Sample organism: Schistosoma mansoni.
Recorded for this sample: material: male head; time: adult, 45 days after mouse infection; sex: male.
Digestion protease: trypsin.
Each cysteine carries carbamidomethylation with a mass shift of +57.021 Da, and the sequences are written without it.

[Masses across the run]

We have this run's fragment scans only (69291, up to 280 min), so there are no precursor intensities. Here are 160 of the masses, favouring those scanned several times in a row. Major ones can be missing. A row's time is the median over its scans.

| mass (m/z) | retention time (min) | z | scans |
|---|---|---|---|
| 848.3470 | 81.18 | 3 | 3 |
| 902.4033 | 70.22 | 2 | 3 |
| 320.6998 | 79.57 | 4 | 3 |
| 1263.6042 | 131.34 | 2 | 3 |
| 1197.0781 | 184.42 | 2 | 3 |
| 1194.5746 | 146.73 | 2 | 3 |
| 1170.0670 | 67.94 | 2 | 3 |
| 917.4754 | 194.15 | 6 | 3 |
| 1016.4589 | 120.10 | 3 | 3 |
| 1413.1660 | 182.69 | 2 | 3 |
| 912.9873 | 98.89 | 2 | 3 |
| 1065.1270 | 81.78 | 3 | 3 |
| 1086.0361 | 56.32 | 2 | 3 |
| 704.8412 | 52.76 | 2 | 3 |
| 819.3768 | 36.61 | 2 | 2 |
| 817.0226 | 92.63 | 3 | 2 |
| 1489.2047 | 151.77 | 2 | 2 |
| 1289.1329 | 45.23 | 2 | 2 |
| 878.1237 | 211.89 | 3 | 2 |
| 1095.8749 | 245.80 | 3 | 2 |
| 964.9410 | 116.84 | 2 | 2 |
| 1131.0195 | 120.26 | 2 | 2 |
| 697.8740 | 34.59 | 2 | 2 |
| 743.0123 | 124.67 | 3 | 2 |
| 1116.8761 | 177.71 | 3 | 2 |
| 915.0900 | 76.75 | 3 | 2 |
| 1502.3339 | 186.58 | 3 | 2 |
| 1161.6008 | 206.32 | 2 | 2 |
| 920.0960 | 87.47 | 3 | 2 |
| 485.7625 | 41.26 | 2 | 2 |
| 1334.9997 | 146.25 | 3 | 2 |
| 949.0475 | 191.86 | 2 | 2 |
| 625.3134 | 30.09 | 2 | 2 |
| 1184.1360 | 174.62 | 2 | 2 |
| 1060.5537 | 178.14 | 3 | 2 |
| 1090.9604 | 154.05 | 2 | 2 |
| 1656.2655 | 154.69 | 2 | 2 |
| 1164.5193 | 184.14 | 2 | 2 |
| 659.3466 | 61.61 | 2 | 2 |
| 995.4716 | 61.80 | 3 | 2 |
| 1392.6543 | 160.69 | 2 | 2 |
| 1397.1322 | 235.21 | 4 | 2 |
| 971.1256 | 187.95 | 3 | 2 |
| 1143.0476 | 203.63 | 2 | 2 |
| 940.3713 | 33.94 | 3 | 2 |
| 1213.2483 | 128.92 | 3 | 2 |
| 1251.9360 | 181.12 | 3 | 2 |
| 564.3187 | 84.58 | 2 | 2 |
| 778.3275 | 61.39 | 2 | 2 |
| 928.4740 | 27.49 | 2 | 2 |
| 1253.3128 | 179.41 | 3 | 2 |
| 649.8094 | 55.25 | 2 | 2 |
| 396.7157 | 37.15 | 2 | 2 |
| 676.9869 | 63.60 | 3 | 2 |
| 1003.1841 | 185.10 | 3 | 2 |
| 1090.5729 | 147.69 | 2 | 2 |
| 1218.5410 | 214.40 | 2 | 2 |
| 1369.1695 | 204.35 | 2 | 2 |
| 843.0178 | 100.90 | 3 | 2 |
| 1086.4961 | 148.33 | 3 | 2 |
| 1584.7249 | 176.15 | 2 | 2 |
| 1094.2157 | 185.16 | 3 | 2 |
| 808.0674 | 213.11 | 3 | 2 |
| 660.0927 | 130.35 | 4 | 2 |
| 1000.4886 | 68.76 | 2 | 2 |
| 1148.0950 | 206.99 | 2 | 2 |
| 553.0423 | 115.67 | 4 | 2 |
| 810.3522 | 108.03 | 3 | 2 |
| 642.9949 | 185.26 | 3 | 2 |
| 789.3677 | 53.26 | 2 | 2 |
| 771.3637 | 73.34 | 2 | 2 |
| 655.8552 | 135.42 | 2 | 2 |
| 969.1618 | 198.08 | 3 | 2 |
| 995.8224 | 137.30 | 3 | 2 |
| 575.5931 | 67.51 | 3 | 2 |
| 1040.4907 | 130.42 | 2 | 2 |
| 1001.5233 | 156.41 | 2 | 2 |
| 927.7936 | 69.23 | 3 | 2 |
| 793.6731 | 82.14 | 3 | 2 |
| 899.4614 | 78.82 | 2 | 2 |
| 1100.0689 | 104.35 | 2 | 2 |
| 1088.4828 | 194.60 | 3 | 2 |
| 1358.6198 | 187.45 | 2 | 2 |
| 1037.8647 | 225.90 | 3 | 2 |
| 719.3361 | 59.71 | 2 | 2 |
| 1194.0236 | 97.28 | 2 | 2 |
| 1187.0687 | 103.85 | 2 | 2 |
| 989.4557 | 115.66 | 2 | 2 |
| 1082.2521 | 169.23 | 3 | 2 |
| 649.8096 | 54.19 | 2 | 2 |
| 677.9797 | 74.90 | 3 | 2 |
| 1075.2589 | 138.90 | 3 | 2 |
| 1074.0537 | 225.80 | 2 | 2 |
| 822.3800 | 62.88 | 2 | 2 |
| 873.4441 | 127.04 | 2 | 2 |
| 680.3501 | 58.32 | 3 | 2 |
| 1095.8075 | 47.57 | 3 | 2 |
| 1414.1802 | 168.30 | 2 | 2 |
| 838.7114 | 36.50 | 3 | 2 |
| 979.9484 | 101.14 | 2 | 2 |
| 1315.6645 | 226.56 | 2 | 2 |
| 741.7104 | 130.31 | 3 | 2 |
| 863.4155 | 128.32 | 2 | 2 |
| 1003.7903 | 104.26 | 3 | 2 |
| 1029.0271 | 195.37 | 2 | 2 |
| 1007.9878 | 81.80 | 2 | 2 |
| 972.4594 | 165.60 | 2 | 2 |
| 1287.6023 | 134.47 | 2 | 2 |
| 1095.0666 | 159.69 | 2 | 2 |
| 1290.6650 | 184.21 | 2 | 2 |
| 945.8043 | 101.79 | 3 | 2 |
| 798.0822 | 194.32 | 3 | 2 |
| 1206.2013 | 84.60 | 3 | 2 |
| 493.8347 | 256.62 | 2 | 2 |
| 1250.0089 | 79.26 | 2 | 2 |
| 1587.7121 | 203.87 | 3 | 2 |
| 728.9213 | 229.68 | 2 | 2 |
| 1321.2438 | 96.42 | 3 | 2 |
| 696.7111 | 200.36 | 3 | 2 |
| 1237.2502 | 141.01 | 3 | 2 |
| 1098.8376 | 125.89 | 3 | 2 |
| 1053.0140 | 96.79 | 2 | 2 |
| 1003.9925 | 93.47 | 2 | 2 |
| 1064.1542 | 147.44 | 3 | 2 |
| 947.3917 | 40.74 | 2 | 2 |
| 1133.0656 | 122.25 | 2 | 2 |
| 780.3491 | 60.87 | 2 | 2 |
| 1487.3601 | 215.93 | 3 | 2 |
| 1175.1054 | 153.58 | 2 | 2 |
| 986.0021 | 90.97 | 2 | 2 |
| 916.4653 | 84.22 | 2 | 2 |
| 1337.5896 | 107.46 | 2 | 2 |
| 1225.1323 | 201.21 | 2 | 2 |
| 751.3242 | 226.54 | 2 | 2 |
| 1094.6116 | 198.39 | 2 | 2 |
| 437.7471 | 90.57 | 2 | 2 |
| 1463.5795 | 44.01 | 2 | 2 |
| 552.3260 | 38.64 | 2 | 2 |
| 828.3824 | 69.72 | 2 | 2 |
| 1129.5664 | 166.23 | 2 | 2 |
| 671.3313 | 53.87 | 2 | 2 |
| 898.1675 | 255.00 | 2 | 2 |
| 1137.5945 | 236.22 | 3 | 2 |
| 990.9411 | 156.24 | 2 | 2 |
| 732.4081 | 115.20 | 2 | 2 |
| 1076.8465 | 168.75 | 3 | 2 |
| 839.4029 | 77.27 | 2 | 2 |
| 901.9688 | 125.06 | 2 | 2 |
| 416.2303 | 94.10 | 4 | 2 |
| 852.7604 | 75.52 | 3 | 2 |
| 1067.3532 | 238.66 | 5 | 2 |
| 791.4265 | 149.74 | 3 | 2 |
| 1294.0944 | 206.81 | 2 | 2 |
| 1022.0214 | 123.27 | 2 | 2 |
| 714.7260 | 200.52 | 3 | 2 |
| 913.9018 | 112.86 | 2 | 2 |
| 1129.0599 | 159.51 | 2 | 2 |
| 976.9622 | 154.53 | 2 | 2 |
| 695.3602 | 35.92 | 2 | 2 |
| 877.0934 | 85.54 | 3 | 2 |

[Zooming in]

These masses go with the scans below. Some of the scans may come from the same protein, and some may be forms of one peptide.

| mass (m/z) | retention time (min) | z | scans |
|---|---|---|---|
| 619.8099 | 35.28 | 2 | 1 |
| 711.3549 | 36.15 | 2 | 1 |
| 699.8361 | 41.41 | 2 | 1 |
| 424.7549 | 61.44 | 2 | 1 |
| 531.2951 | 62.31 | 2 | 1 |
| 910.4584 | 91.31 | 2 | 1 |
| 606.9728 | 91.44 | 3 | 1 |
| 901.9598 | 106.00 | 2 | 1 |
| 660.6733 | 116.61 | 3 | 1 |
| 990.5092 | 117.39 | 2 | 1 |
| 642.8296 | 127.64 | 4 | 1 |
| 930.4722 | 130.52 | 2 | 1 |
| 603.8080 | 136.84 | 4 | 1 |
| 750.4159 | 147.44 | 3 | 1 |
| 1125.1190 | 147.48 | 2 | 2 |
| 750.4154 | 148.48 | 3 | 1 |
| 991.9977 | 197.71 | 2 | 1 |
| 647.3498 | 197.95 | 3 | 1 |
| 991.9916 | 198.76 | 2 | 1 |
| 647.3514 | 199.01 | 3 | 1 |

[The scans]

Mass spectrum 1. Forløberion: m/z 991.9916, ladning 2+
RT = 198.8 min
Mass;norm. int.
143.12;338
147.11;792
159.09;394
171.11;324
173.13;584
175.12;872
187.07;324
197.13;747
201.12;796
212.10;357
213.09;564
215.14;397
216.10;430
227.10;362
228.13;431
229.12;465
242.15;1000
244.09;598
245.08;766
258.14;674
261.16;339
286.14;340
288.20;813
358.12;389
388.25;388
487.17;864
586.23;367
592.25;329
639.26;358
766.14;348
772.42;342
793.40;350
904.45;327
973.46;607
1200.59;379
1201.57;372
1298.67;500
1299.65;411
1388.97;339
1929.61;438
Peptide call: GLDDANVVILFCDYLQK
P(correct): 0.90
From: Kinesin light chain (A0A5K4E7T8)
Identified fragments: y1 147.11, y3 388.25, y7 973.46, y10 1298.67, b2 171.11, b3 286.14, b12-18 1299.65, a2 143.12, a3 258.14

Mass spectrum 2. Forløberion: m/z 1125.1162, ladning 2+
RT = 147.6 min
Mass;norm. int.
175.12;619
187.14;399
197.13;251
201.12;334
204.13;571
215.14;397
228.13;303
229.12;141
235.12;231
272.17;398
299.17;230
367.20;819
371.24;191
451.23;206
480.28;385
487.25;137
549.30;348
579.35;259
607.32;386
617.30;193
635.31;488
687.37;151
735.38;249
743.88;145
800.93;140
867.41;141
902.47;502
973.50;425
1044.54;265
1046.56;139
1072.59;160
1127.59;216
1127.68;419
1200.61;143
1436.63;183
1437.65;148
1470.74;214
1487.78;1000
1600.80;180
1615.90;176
Peptide call: TLGPEHPAVAATLNNLAVLYGK
P(correct): 0.90
From: Kinesin light chain (A0A5K4E7T8)
Identified fragments: y2 204.13, y3 367.20, y4 480.28, y5 579.35, b2 215.14, b6 635.31, b9 902.47, b10 973.50, b11 1044.54, b15(2+) 743.88, b2-18 197.13, b6-18 617.30, b12-18 1127.59, b15-17(2+) 735.38, a2 187.14, a6 607.32, int LN 228.13, int HP 235.12, int NLA 299.17

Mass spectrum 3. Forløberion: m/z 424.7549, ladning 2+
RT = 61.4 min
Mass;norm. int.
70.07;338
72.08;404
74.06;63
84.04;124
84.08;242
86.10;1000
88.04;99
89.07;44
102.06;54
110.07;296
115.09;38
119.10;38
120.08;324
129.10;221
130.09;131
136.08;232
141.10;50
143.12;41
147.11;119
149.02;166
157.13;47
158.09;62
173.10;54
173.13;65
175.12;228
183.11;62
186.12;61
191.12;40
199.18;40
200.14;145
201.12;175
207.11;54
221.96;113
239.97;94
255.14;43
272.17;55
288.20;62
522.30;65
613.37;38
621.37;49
Peptide call: NLVALYR
P(correct): 0.90
From: Kinesin light chain (A0A5K4E7T8)
Identified fragments: y1 175.12, y4 522.30, y5 621.37, y1-17 158.09, a2 200.14, Imm-V 72.08, Imm-L/I 86.10, Imm-Y 136.08

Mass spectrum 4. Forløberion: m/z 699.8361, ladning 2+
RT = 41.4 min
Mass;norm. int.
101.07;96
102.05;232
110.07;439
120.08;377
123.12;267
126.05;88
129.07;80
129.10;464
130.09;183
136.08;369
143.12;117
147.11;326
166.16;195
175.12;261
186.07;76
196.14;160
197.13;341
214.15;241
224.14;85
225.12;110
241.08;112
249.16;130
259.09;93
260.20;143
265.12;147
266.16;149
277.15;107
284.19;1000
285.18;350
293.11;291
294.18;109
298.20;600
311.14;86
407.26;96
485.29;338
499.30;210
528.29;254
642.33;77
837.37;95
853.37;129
Peptide call: QLEEEQNPFHK
P(correct): 0.90
From: MEG-4 (10.3) family (C4QKE8)
Identified fragments: y1 147.11, y4 528.29, y5 642.33, y1-18 129.10, y1-17 130.09, y2-18 266.16, b2-18 224.14, b2-17 225.12, b7-18 853.37, a1 101.07, a2 214.15, Imm-E 102.05, Imm-H 110.07, Imm-F 120.08

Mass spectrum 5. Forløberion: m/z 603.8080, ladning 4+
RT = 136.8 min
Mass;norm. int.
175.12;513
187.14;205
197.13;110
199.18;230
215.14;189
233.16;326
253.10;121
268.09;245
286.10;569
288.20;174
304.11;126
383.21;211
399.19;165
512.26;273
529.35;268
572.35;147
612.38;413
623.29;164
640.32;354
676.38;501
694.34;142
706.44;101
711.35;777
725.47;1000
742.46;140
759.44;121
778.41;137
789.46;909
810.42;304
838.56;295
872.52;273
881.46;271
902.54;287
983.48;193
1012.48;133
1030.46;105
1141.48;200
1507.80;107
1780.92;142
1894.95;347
Peptide call: LFQENSWLRDELAVAQEAHR
P(correct): 0.99
From: Kinesin light chain (A0A5K4E7T8)
Identified fragments: y1 175.12, y3 383.21, y4 512.26, y5 640.32, y6 711.35, y7 810.42, y8 881.46, y13 1507.80, y15 1780.92, y16 1894.95, y5-17 623.29, a2 233.16

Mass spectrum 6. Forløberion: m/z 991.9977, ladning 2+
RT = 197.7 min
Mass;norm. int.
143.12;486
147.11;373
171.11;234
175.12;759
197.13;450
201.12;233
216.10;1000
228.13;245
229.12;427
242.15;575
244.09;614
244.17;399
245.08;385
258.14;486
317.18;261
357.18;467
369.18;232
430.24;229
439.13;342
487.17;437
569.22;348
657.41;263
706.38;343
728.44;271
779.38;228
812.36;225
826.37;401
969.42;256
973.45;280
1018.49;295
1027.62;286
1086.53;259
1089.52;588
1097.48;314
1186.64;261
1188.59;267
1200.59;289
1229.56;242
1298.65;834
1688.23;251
Same precursor as scan 1. The peaks in common include scan 1's b2, y1 and y7.
Peptide call: GLDDANVVILFCDYLQK
P(correct): 0.90
From: Kinesin light chain (A0A5K4E7T8)
Identified fragments: y1 147.11, y6 826.37, y7 973.45, y8 1086.53, b2 171.11, b6-17 569.22, a2 143.12, a3 258.14

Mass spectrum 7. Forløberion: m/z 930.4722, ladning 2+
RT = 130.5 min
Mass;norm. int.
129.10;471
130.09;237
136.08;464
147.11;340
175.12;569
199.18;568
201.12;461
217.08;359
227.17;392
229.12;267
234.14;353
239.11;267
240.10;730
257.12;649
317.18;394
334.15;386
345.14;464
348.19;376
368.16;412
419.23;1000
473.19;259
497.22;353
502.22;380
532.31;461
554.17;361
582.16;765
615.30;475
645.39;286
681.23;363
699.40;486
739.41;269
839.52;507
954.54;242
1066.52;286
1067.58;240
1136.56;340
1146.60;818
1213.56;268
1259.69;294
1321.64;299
Peptide call: SEQQQISADLDLIANSK
P(correct): 0.99
From: Kinesin light chain (A0A5K4E7T8)
Identified fragments: y1 147.11, y2 234.14, y3 348.19, y4 419.23, y5 532.31, y6 645.39, y11 1146.60, y12 1259.69, b2 217.08, b3 345.14, b4 473.19, y1-18 129.10, y1-17 130.09

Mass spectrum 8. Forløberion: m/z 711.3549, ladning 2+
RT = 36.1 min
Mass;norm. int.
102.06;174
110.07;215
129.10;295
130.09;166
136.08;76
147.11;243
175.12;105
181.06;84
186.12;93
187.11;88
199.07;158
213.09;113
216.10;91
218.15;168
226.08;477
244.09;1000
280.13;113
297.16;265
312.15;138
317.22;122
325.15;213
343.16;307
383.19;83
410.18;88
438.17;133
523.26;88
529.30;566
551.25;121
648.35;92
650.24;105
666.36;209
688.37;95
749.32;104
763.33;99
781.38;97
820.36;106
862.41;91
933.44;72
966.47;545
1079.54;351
Peptide call: ENVLGQDHPDVAK
P(correct): 0.99
From: Kinesin light chain (A0A5K4E7T8)
Identified fragments: y1 147.11, y2 218.15, y3 317.22, y5 529.30, y6 666.36, y7 781.38, y9 966.47, y10 1079.54, b2 244.09, b3 343.16, y1-18 129.10, y1-17 130.09, y6-18 648.35, b2-18 226.08, b3-18 325.15, a1 102.06, a2 216.10, int PD 213.09, int PDV 312.15, int PDVA 383.19, int GQDH 438.17, Imm-H 110.07

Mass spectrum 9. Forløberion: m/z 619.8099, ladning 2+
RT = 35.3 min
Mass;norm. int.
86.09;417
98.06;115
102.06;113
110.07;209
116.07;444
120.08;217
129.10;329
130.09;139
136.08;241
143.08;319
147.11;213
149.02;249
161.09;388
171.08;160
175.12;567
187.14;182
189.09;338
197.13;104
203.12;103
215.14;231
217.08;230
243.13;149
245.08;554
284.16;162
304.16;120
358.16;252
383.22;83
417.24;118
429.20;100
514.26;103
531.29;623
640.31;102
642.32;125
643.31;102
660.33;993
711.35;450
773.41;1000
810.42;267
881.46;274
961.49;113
Compared with scan 5, this peptide measures about 1173.60 Da lighter. Recurring here: scan 5's y1, y3, y5, y6, y7 and y8.
Peptide call: DELAVAQEAHR
P(correct): 0.99
From: Kinesin light chain (A0A5K4E7T8)
Identified fragments: y1 175.12, y3 383.22, y5 640.31, y6 711.35, y7 810.42, y8 881.46, b2 245.08, b3 358.16, b4 429.20, a2 217.08, Imm-E 102.06, Imm-H 110.07

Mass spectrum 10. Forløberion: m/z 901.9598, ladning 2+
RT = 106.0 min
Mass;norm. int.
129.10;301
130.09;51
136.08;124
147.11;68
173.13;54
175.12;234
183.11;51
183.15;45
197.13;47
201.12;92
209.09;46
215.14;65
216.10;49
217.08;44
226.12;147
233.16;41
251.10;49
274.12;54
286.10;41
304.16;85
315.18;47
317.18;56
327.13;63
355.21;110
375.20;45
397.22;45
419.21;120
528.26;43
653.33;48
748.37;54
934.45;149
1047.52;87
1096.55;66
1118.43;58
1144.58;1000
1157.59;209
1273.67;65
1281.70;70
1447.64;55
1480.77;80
Peptide call: ISDTNKPIWMLAEER
P(correct): 0.99
From: Kinesin light chain (A0A5K4E7T8)
Identified fragments: y1 175.12, y2 304.16, y6 748.37, y7 934.45, y8 1047.52, y9 1144.58, b2 201.12, b2-18 183.11, a2 173.13, int TN 216.10, int DT 217.08, int PIW 397.22, int PIWM 528.26

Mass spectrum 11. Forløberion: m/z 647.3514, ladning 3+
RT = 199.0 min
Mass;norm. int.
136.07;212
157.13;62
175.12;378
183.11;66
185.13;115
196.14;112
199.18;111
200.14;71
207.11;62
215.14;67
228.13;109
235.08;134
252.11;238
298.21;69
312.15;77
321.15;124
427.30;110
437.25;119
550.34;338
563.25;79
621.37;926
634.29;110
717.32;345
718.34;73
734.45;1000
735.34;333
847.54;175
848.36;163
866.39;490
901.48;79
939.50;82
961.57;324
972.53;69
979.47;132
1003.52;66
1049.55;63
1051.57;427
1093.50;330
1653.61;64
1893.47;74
Peptide call: NHPDVATMLNILALVYR
P(correct): 0.99
From: Kinesin light chain (A0A5K4E7T8)
Identified fragments: y1 175.12, y3 437.25, y4 550.34, y5 621.37, y6 734.45, y7 847.54, y8 961.57, b2 252.11, b5 563.25, b6 634.29, b7 735.34, b8 866.39, b9 979.47, b10 1093.50, y2-17 321.15, b2-17 235.08, b7-18 717.32, b8-18 848.36, int LA-28 157.13, int LA 185.13, int LN-28 200.14, int LN 228.13, int ILA 298.21, int PDV 312.15

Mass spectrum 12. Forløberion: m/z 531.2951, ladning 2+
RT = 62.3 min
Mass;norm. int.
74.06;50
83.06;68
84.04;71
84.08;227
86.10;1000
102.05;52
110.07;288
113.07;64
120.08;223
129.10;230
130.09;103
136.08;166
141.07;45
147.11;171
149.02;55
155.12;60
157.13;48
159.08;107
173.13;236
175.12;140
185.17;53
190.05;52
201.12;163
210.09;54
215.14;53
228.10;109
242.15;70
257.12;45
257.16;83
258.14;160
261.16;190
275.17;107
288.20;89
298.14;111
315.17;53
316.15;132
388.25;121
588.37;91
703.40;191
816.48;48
Peptide call: ASSLDSIIQK
P(correct): 0.99
From: Kinesin light chain (A0A5K4E7T8)
Identified fragments: y1 147.11, y2 275.17, y3 388.25, y5 588.37, y6 703.40, y7 816.48, b2 159.08, y1-18 129.10, y1-17 130.09, y2-18 257.16, y2-17 258.14, b2-18 141.07, b3-18 228.10, int SL-28 173.13, int SL 201.12, int IQ 242.15, int SLD-18 298.14, int SLD 316.15, Imm-Q-17 84.04, Imm-K-17 84.08, Imm-L/I 86.10

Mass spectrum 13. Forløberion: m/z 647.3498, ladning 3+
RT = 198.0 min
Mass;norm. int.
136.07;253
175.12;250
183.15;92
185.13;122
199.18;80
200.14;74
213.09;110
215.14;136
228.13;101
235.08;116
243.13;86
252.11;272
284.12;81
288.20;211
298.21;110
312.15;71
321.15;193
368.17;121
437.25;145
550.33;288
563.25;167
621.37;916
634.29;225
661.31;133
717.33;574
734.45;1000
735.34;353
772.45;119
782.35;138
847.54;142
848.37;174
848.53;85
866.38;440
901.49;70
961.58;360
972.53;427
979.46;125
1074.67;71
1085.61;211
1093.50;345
The same precursor as scan 11. Shared peaks include that scan's b10, y1, y3, y4, y5, y6, y7 and y8.
Peptide call: NHPDVATMLNILALVYR
P(correct): 0.99
From: Kinesin light chain (A0A5K4E7T8)
Identified fragments: y1 175.12, y3 437.25, y4 550.33, y5 621.37, y6 734.45, y7 847.54, y8 961.58, y9 1074.67, b2 252.11, b5 563.25, b6 634.29, b7 735.34, b7(2+) 368.17, b8 866.38, b9 979.46, b10 1093.50, y2-17 321.15, b2-17 235.08, b7-18 717.33, b8-18 848.37, int LA 185.13, int LN-28 200.14, int PD 213.09, int LN 228.13, int ILA 298.21, int PDV 312.15

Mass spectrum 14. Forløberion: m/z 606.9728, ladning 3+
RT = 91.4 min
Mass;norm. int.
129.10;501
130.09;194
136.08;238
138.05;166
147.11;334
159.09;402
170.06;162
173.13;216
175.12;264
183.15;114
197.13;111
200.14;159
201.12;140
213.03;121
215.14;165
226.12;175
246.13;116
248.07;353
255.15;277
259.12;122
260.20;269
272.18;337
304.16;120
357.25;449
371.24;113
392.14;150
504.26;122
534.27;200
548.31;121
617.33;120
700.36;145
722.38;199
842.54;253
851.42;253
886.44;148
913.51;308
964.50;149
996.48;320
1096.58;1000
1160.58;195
Relative to scan 10, the neutral mass is about 15.99 Da heavier. Recurring here: scan 10's b2, y1 and y2. Moved by the same mass: scan 10's y9 to 1160.58.
Peptide call: ISDTNKPIWM[+15.9949]LAEER
P(correct): 0.90
From: Kinesin light chain (A0A5K4E7T8)
Identified fragments: y1 175.12, y2 304.16, y5 617.33, y9 1160.58, b2 201.12, y6-64 700.36, y7-64 886.44, y9-64 1096.58, a2 173.13, Imm-W 159.09

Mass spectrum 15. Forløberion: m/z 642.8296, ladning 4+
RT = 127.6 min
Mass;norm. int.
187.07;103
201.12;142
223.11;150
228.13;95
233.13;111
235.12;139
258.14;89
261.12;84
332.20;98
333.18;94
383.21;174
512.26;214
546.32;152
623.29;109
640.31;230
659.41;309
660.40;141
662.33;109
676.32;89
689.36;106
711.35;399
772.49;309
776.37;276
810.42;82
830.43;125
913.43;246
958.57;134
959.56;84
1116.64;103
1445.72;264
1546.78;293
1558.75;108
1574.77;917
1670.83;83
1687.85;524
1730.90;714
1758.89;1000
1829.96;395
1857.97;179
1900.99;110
Relative to scan 5, the neutral mass is about 156.09 Da heavier. Recurring here: scan 5's y3, y4, y5, y6 and y7.
Peptide call: RLFQENSWLRDELAVAQEAHR
P(correct): 0.90
From: Kinesin light chain (A0A5K4E7T8)
Identified fragments: y3 383.21, y4 512.26, y5 640.31, y6 711.35, y7 810.42, b11 1445.72, b12 1574.77, b13 1687.85, b14 1758.89, b15 1857.97, y5-17 623.29, b13-17 1670.83, a12 1546.78, a14 1730.90, a15 1829.96

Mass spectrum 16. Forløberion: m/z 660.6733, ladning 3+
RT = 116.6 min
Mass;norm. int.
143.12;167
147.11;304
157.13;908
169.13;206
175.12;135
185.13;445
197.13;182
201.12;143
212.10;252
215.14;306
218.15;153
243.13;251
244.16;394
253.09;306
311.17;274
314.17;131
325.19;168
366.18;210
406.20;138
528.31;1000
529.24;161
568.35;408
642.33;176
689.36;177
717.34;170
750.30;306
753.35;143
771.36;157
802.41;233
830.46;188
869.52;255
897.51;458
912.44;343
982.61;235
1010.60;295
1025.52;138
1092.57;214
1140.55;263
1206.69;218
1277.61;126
Peptide call: ALEIYIHDLGPDDPNVAK
P(correct): 0.99
From: Kinesin light chain (A0A5K4E7T8)
Identified fragments: y1 147.11, y2 218.15, y5 528.31, y9 912.44, y10 1025.52, y11 1140.55, y12 1277.61, b2 185.13, b3 314.17, y2-17 201.12, a2 157.13, int PNV 311.17, int IHD 366.18, int EIY 406.20, int YIHD 529.24

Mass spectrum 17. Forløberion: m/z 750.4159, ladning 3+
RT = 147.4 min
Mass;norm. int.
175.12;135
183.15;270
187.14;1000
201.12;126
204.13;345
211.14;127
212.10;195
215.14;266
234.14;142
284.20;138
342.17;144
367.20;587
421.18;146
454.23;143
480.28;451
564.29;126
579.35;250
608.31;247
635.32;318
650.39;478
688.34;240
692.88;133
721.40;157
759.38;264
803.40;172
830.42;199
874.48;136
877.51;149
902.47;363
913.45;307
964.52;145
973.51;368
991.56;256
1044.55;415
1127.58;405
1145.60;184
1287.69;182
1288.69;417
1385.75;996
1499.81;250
Same neutral mass as scan 2, at another charge and at about the same time. The peaks in common include that scan's b6, b9, b10, b11, y2, y3, y4 and y5.
Peptide call: TLGPEHPAVAATLNNLAVLYGK
P(correct): 0.99
From: Kinesin light chain (A0A5K4E7T8)
Identified fragments: y2 204.13, y3 367.20, y4 480.28, y5 579.35, y6 650.39, y8 877.51, y9 991.56, b2 215.14, b6 635.32, b8 803.40, b9 902.47, b10 973.51, b11 1044.55, b12 1145.60, b12-18 1127.58, b12-18(2+) 564.29, a2 187.14, a9 874.48, int LAV 284.20, int LNN 342.17, int GPEH 421.18

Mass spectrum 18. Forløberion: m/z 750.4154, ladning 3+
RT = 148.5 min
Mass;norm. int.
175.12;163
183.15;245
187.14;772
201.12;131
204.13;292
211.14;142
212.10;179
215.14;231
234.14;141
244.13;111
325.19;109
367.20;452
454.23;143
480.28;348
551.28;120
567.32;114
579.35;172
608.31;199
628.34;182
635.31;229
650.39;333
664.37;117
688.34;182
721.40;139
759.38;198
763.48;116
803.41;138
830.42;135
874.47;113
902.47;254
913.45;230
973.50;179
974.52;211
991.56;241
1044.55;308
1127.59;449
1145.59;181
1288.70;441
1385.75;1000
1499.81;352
Same precursor as scan 17. Recurring here: that scan's b11, b12, y2, y3, y4, y5, y6 and y9.
Peptide call: TLGPEHPAVAATLNNLAVLYGK
P(correct): 0.99
From: Kinesin light chain (A0A5K4E7T8)
Identified fragments: y2 204.13, y3 367.20, y4 480.28, y5 579.35, y6 650.39, y7 763.48, y9 991.56, b2 215.14, b6 635.31, b8 803.41, b9 902.47, b10 973.50, b11 1044.55, b12 1145.59, y9-17 974.52, b12-18 1127.59, a2 187.14, int AAT 244.13

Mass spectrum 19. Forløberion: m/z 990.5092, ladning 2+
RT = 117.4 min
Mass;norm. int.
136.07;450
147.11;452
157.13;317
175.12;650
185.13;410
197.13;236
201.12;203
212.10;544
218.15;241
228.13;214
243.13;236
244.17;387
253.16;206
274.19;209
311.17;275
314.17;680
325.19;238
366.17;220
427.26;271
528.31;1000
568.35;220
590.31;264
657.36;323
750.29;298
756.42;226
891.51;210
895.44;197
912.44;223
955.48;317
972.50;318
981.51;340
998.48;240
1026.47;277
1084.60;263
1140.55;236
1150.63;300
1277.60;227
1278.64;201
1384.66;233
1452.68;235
The same neutral mass as scan 16, in a different charge state. The peaks in common include that scan's b2, b3, y1, y2, y5, y9, y11 and y12.
Peptide call: ALEIYIHDLGPDDPNVAK
P(correct): 0.99
From: Kinesin light chain (A0A5K4E7T8)
Identified fragments: y1 147.11, y2 218.15, y5 528.31, y9 912.44, y11 1140.55, y12 1277.60, b2 185.13, b3 314.17, b4 427.26, b5 590.31, b8 955.48, b13 1452.68, y2-17 201.12, a2 157.13, precursor-18(2+) 981.51, int PN 212.10, int LE 243.13, int PNV 311.17, int IHD 366.17

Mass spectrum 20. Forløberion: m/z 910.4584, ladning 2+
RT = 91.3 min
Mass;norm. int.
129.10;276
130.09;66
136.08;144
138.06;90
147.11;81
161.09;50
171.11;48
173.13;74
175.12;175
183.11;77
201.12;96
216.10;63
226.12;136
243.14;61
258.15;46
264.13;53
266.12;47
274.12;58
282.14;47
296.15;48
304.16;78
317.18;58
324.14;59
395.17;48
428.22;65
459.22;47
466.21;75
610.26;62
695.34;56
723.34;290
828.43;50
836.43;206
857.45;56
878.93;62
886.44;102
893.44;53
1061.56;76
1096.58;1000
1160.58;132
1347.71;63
Peptide call: ISDTNKPIWM[+15.9949]LAEER with an M+1 precursor
P(correct): 0.80
From: Kinesin light chain (A0A5K4E7T8), if the peptide is right
Identified fragments: y1 175.12, y2 304.16, y9 1160.58, b2 201.12, y7-64 886.44, y9-64 1096.58, b2-18 183.11, a2 173.13

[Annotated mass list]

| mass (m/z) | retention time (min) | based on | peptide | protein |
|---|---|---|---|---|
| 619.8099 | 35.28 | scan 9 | DELAVAQEAHR | Kinesin light chain (A0A5K4E7T8) |
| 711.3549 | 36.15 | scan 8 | ENVLGQDHPDVAK | Kinesin light chain (A0A5K4E7T8) |
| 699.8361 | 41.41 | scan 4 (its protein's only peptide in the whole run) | QLEEEQNPFHK | MEG-4 (10.3) family (C4QKE8) (rests on one peptide) |
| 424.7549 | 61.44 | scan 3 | NLVALYR | Kinesin light chain (A0A5K4E7T8) |
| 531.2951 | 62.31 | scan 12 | ASSLDSIIQK | Kinesin light chain (A0A5K4E7T8) |
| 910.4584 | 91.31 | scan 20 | ISDTNKPIWM[+15.9949]LAEER with an M+1 precursor (uncertain) | Kinesin light chain (A0A5K4E7T8), if the peptide is right |
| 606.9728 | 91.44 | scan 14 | ISDTNKPIWM[+15.9949]LAEER | Kinesin light chain (A0A5K4E7T8) |
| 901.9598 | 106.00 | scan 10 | ISDTNKPIWMLAEER | Kinesin light chain (A0A5K4E7T8) |
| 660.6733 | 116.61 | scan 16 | ALEIYIHDLGPDDPNVAK | Kinesin light chain (A0A5K4E7T8) |
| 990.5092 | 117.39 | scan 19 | ALEIYIHDLGPDDPNVAK | Kinesin light chain (A0A5K4E7T8) |
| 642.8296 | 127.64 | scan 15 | RLFQENSWLRDELAVAQEAHR | Kinesin light chain (A0A5K4E7T8) |
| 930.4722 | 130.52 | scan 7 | SEQQQISADLDLIANSK | Kinesin light chain (A0A5K4E7T8) |
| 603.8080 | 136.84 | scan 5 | LFQENSWLRDELAVAQEAHR | Kinesin light chain (A0A5K4E7T8) |
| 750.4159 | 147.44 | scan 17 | TLGPEHPAVAATLNNLAVLYGK | Kinesin light chain (A0A5K4E7T8) |
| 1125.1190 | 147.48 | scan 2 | TLGPEHPAVAATLNNLAVLYGK | Kinesin light chain (A0A5K4E7T8) |
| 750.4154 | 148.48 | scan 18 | TLGPEHPAVAATLNNLAVLYGK | Kinesin light chain (A0A5K4E7T8) |
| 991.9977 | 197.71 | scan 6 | GLDDANVVILFCDYLQK | Kinesin light chain (A0A5K4E7T8) |
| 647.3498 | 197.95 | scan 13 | NHPDVATMLNILALVYR | Kinesin light chain (A0A5K4E7T8) |
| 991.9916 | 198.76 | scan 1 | GLDDANVVILFCDYLQK | Kinesin light chain (A0A5K4E7T8) |
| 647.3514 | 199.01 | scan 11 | NHPDVATMLNILALVYR | Kinesin light chain (A0A5K4E7T8) |

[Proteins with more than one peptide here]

- Scans 1, 2, 3, 5, 6, 7, 8, 9, 10, 11, 12, 13, 14, 15, 16, 17, 18 and 19: 12 peptides of Kinesin light chain (A0A5K4E7T8). These scans cover residues 35-51, 65-74, 78-94, 108-128, 251-267, 289-310, 329-341, 366-383, 420-434 and 471-477 of its 549 residues. Scan 20 may belong here too.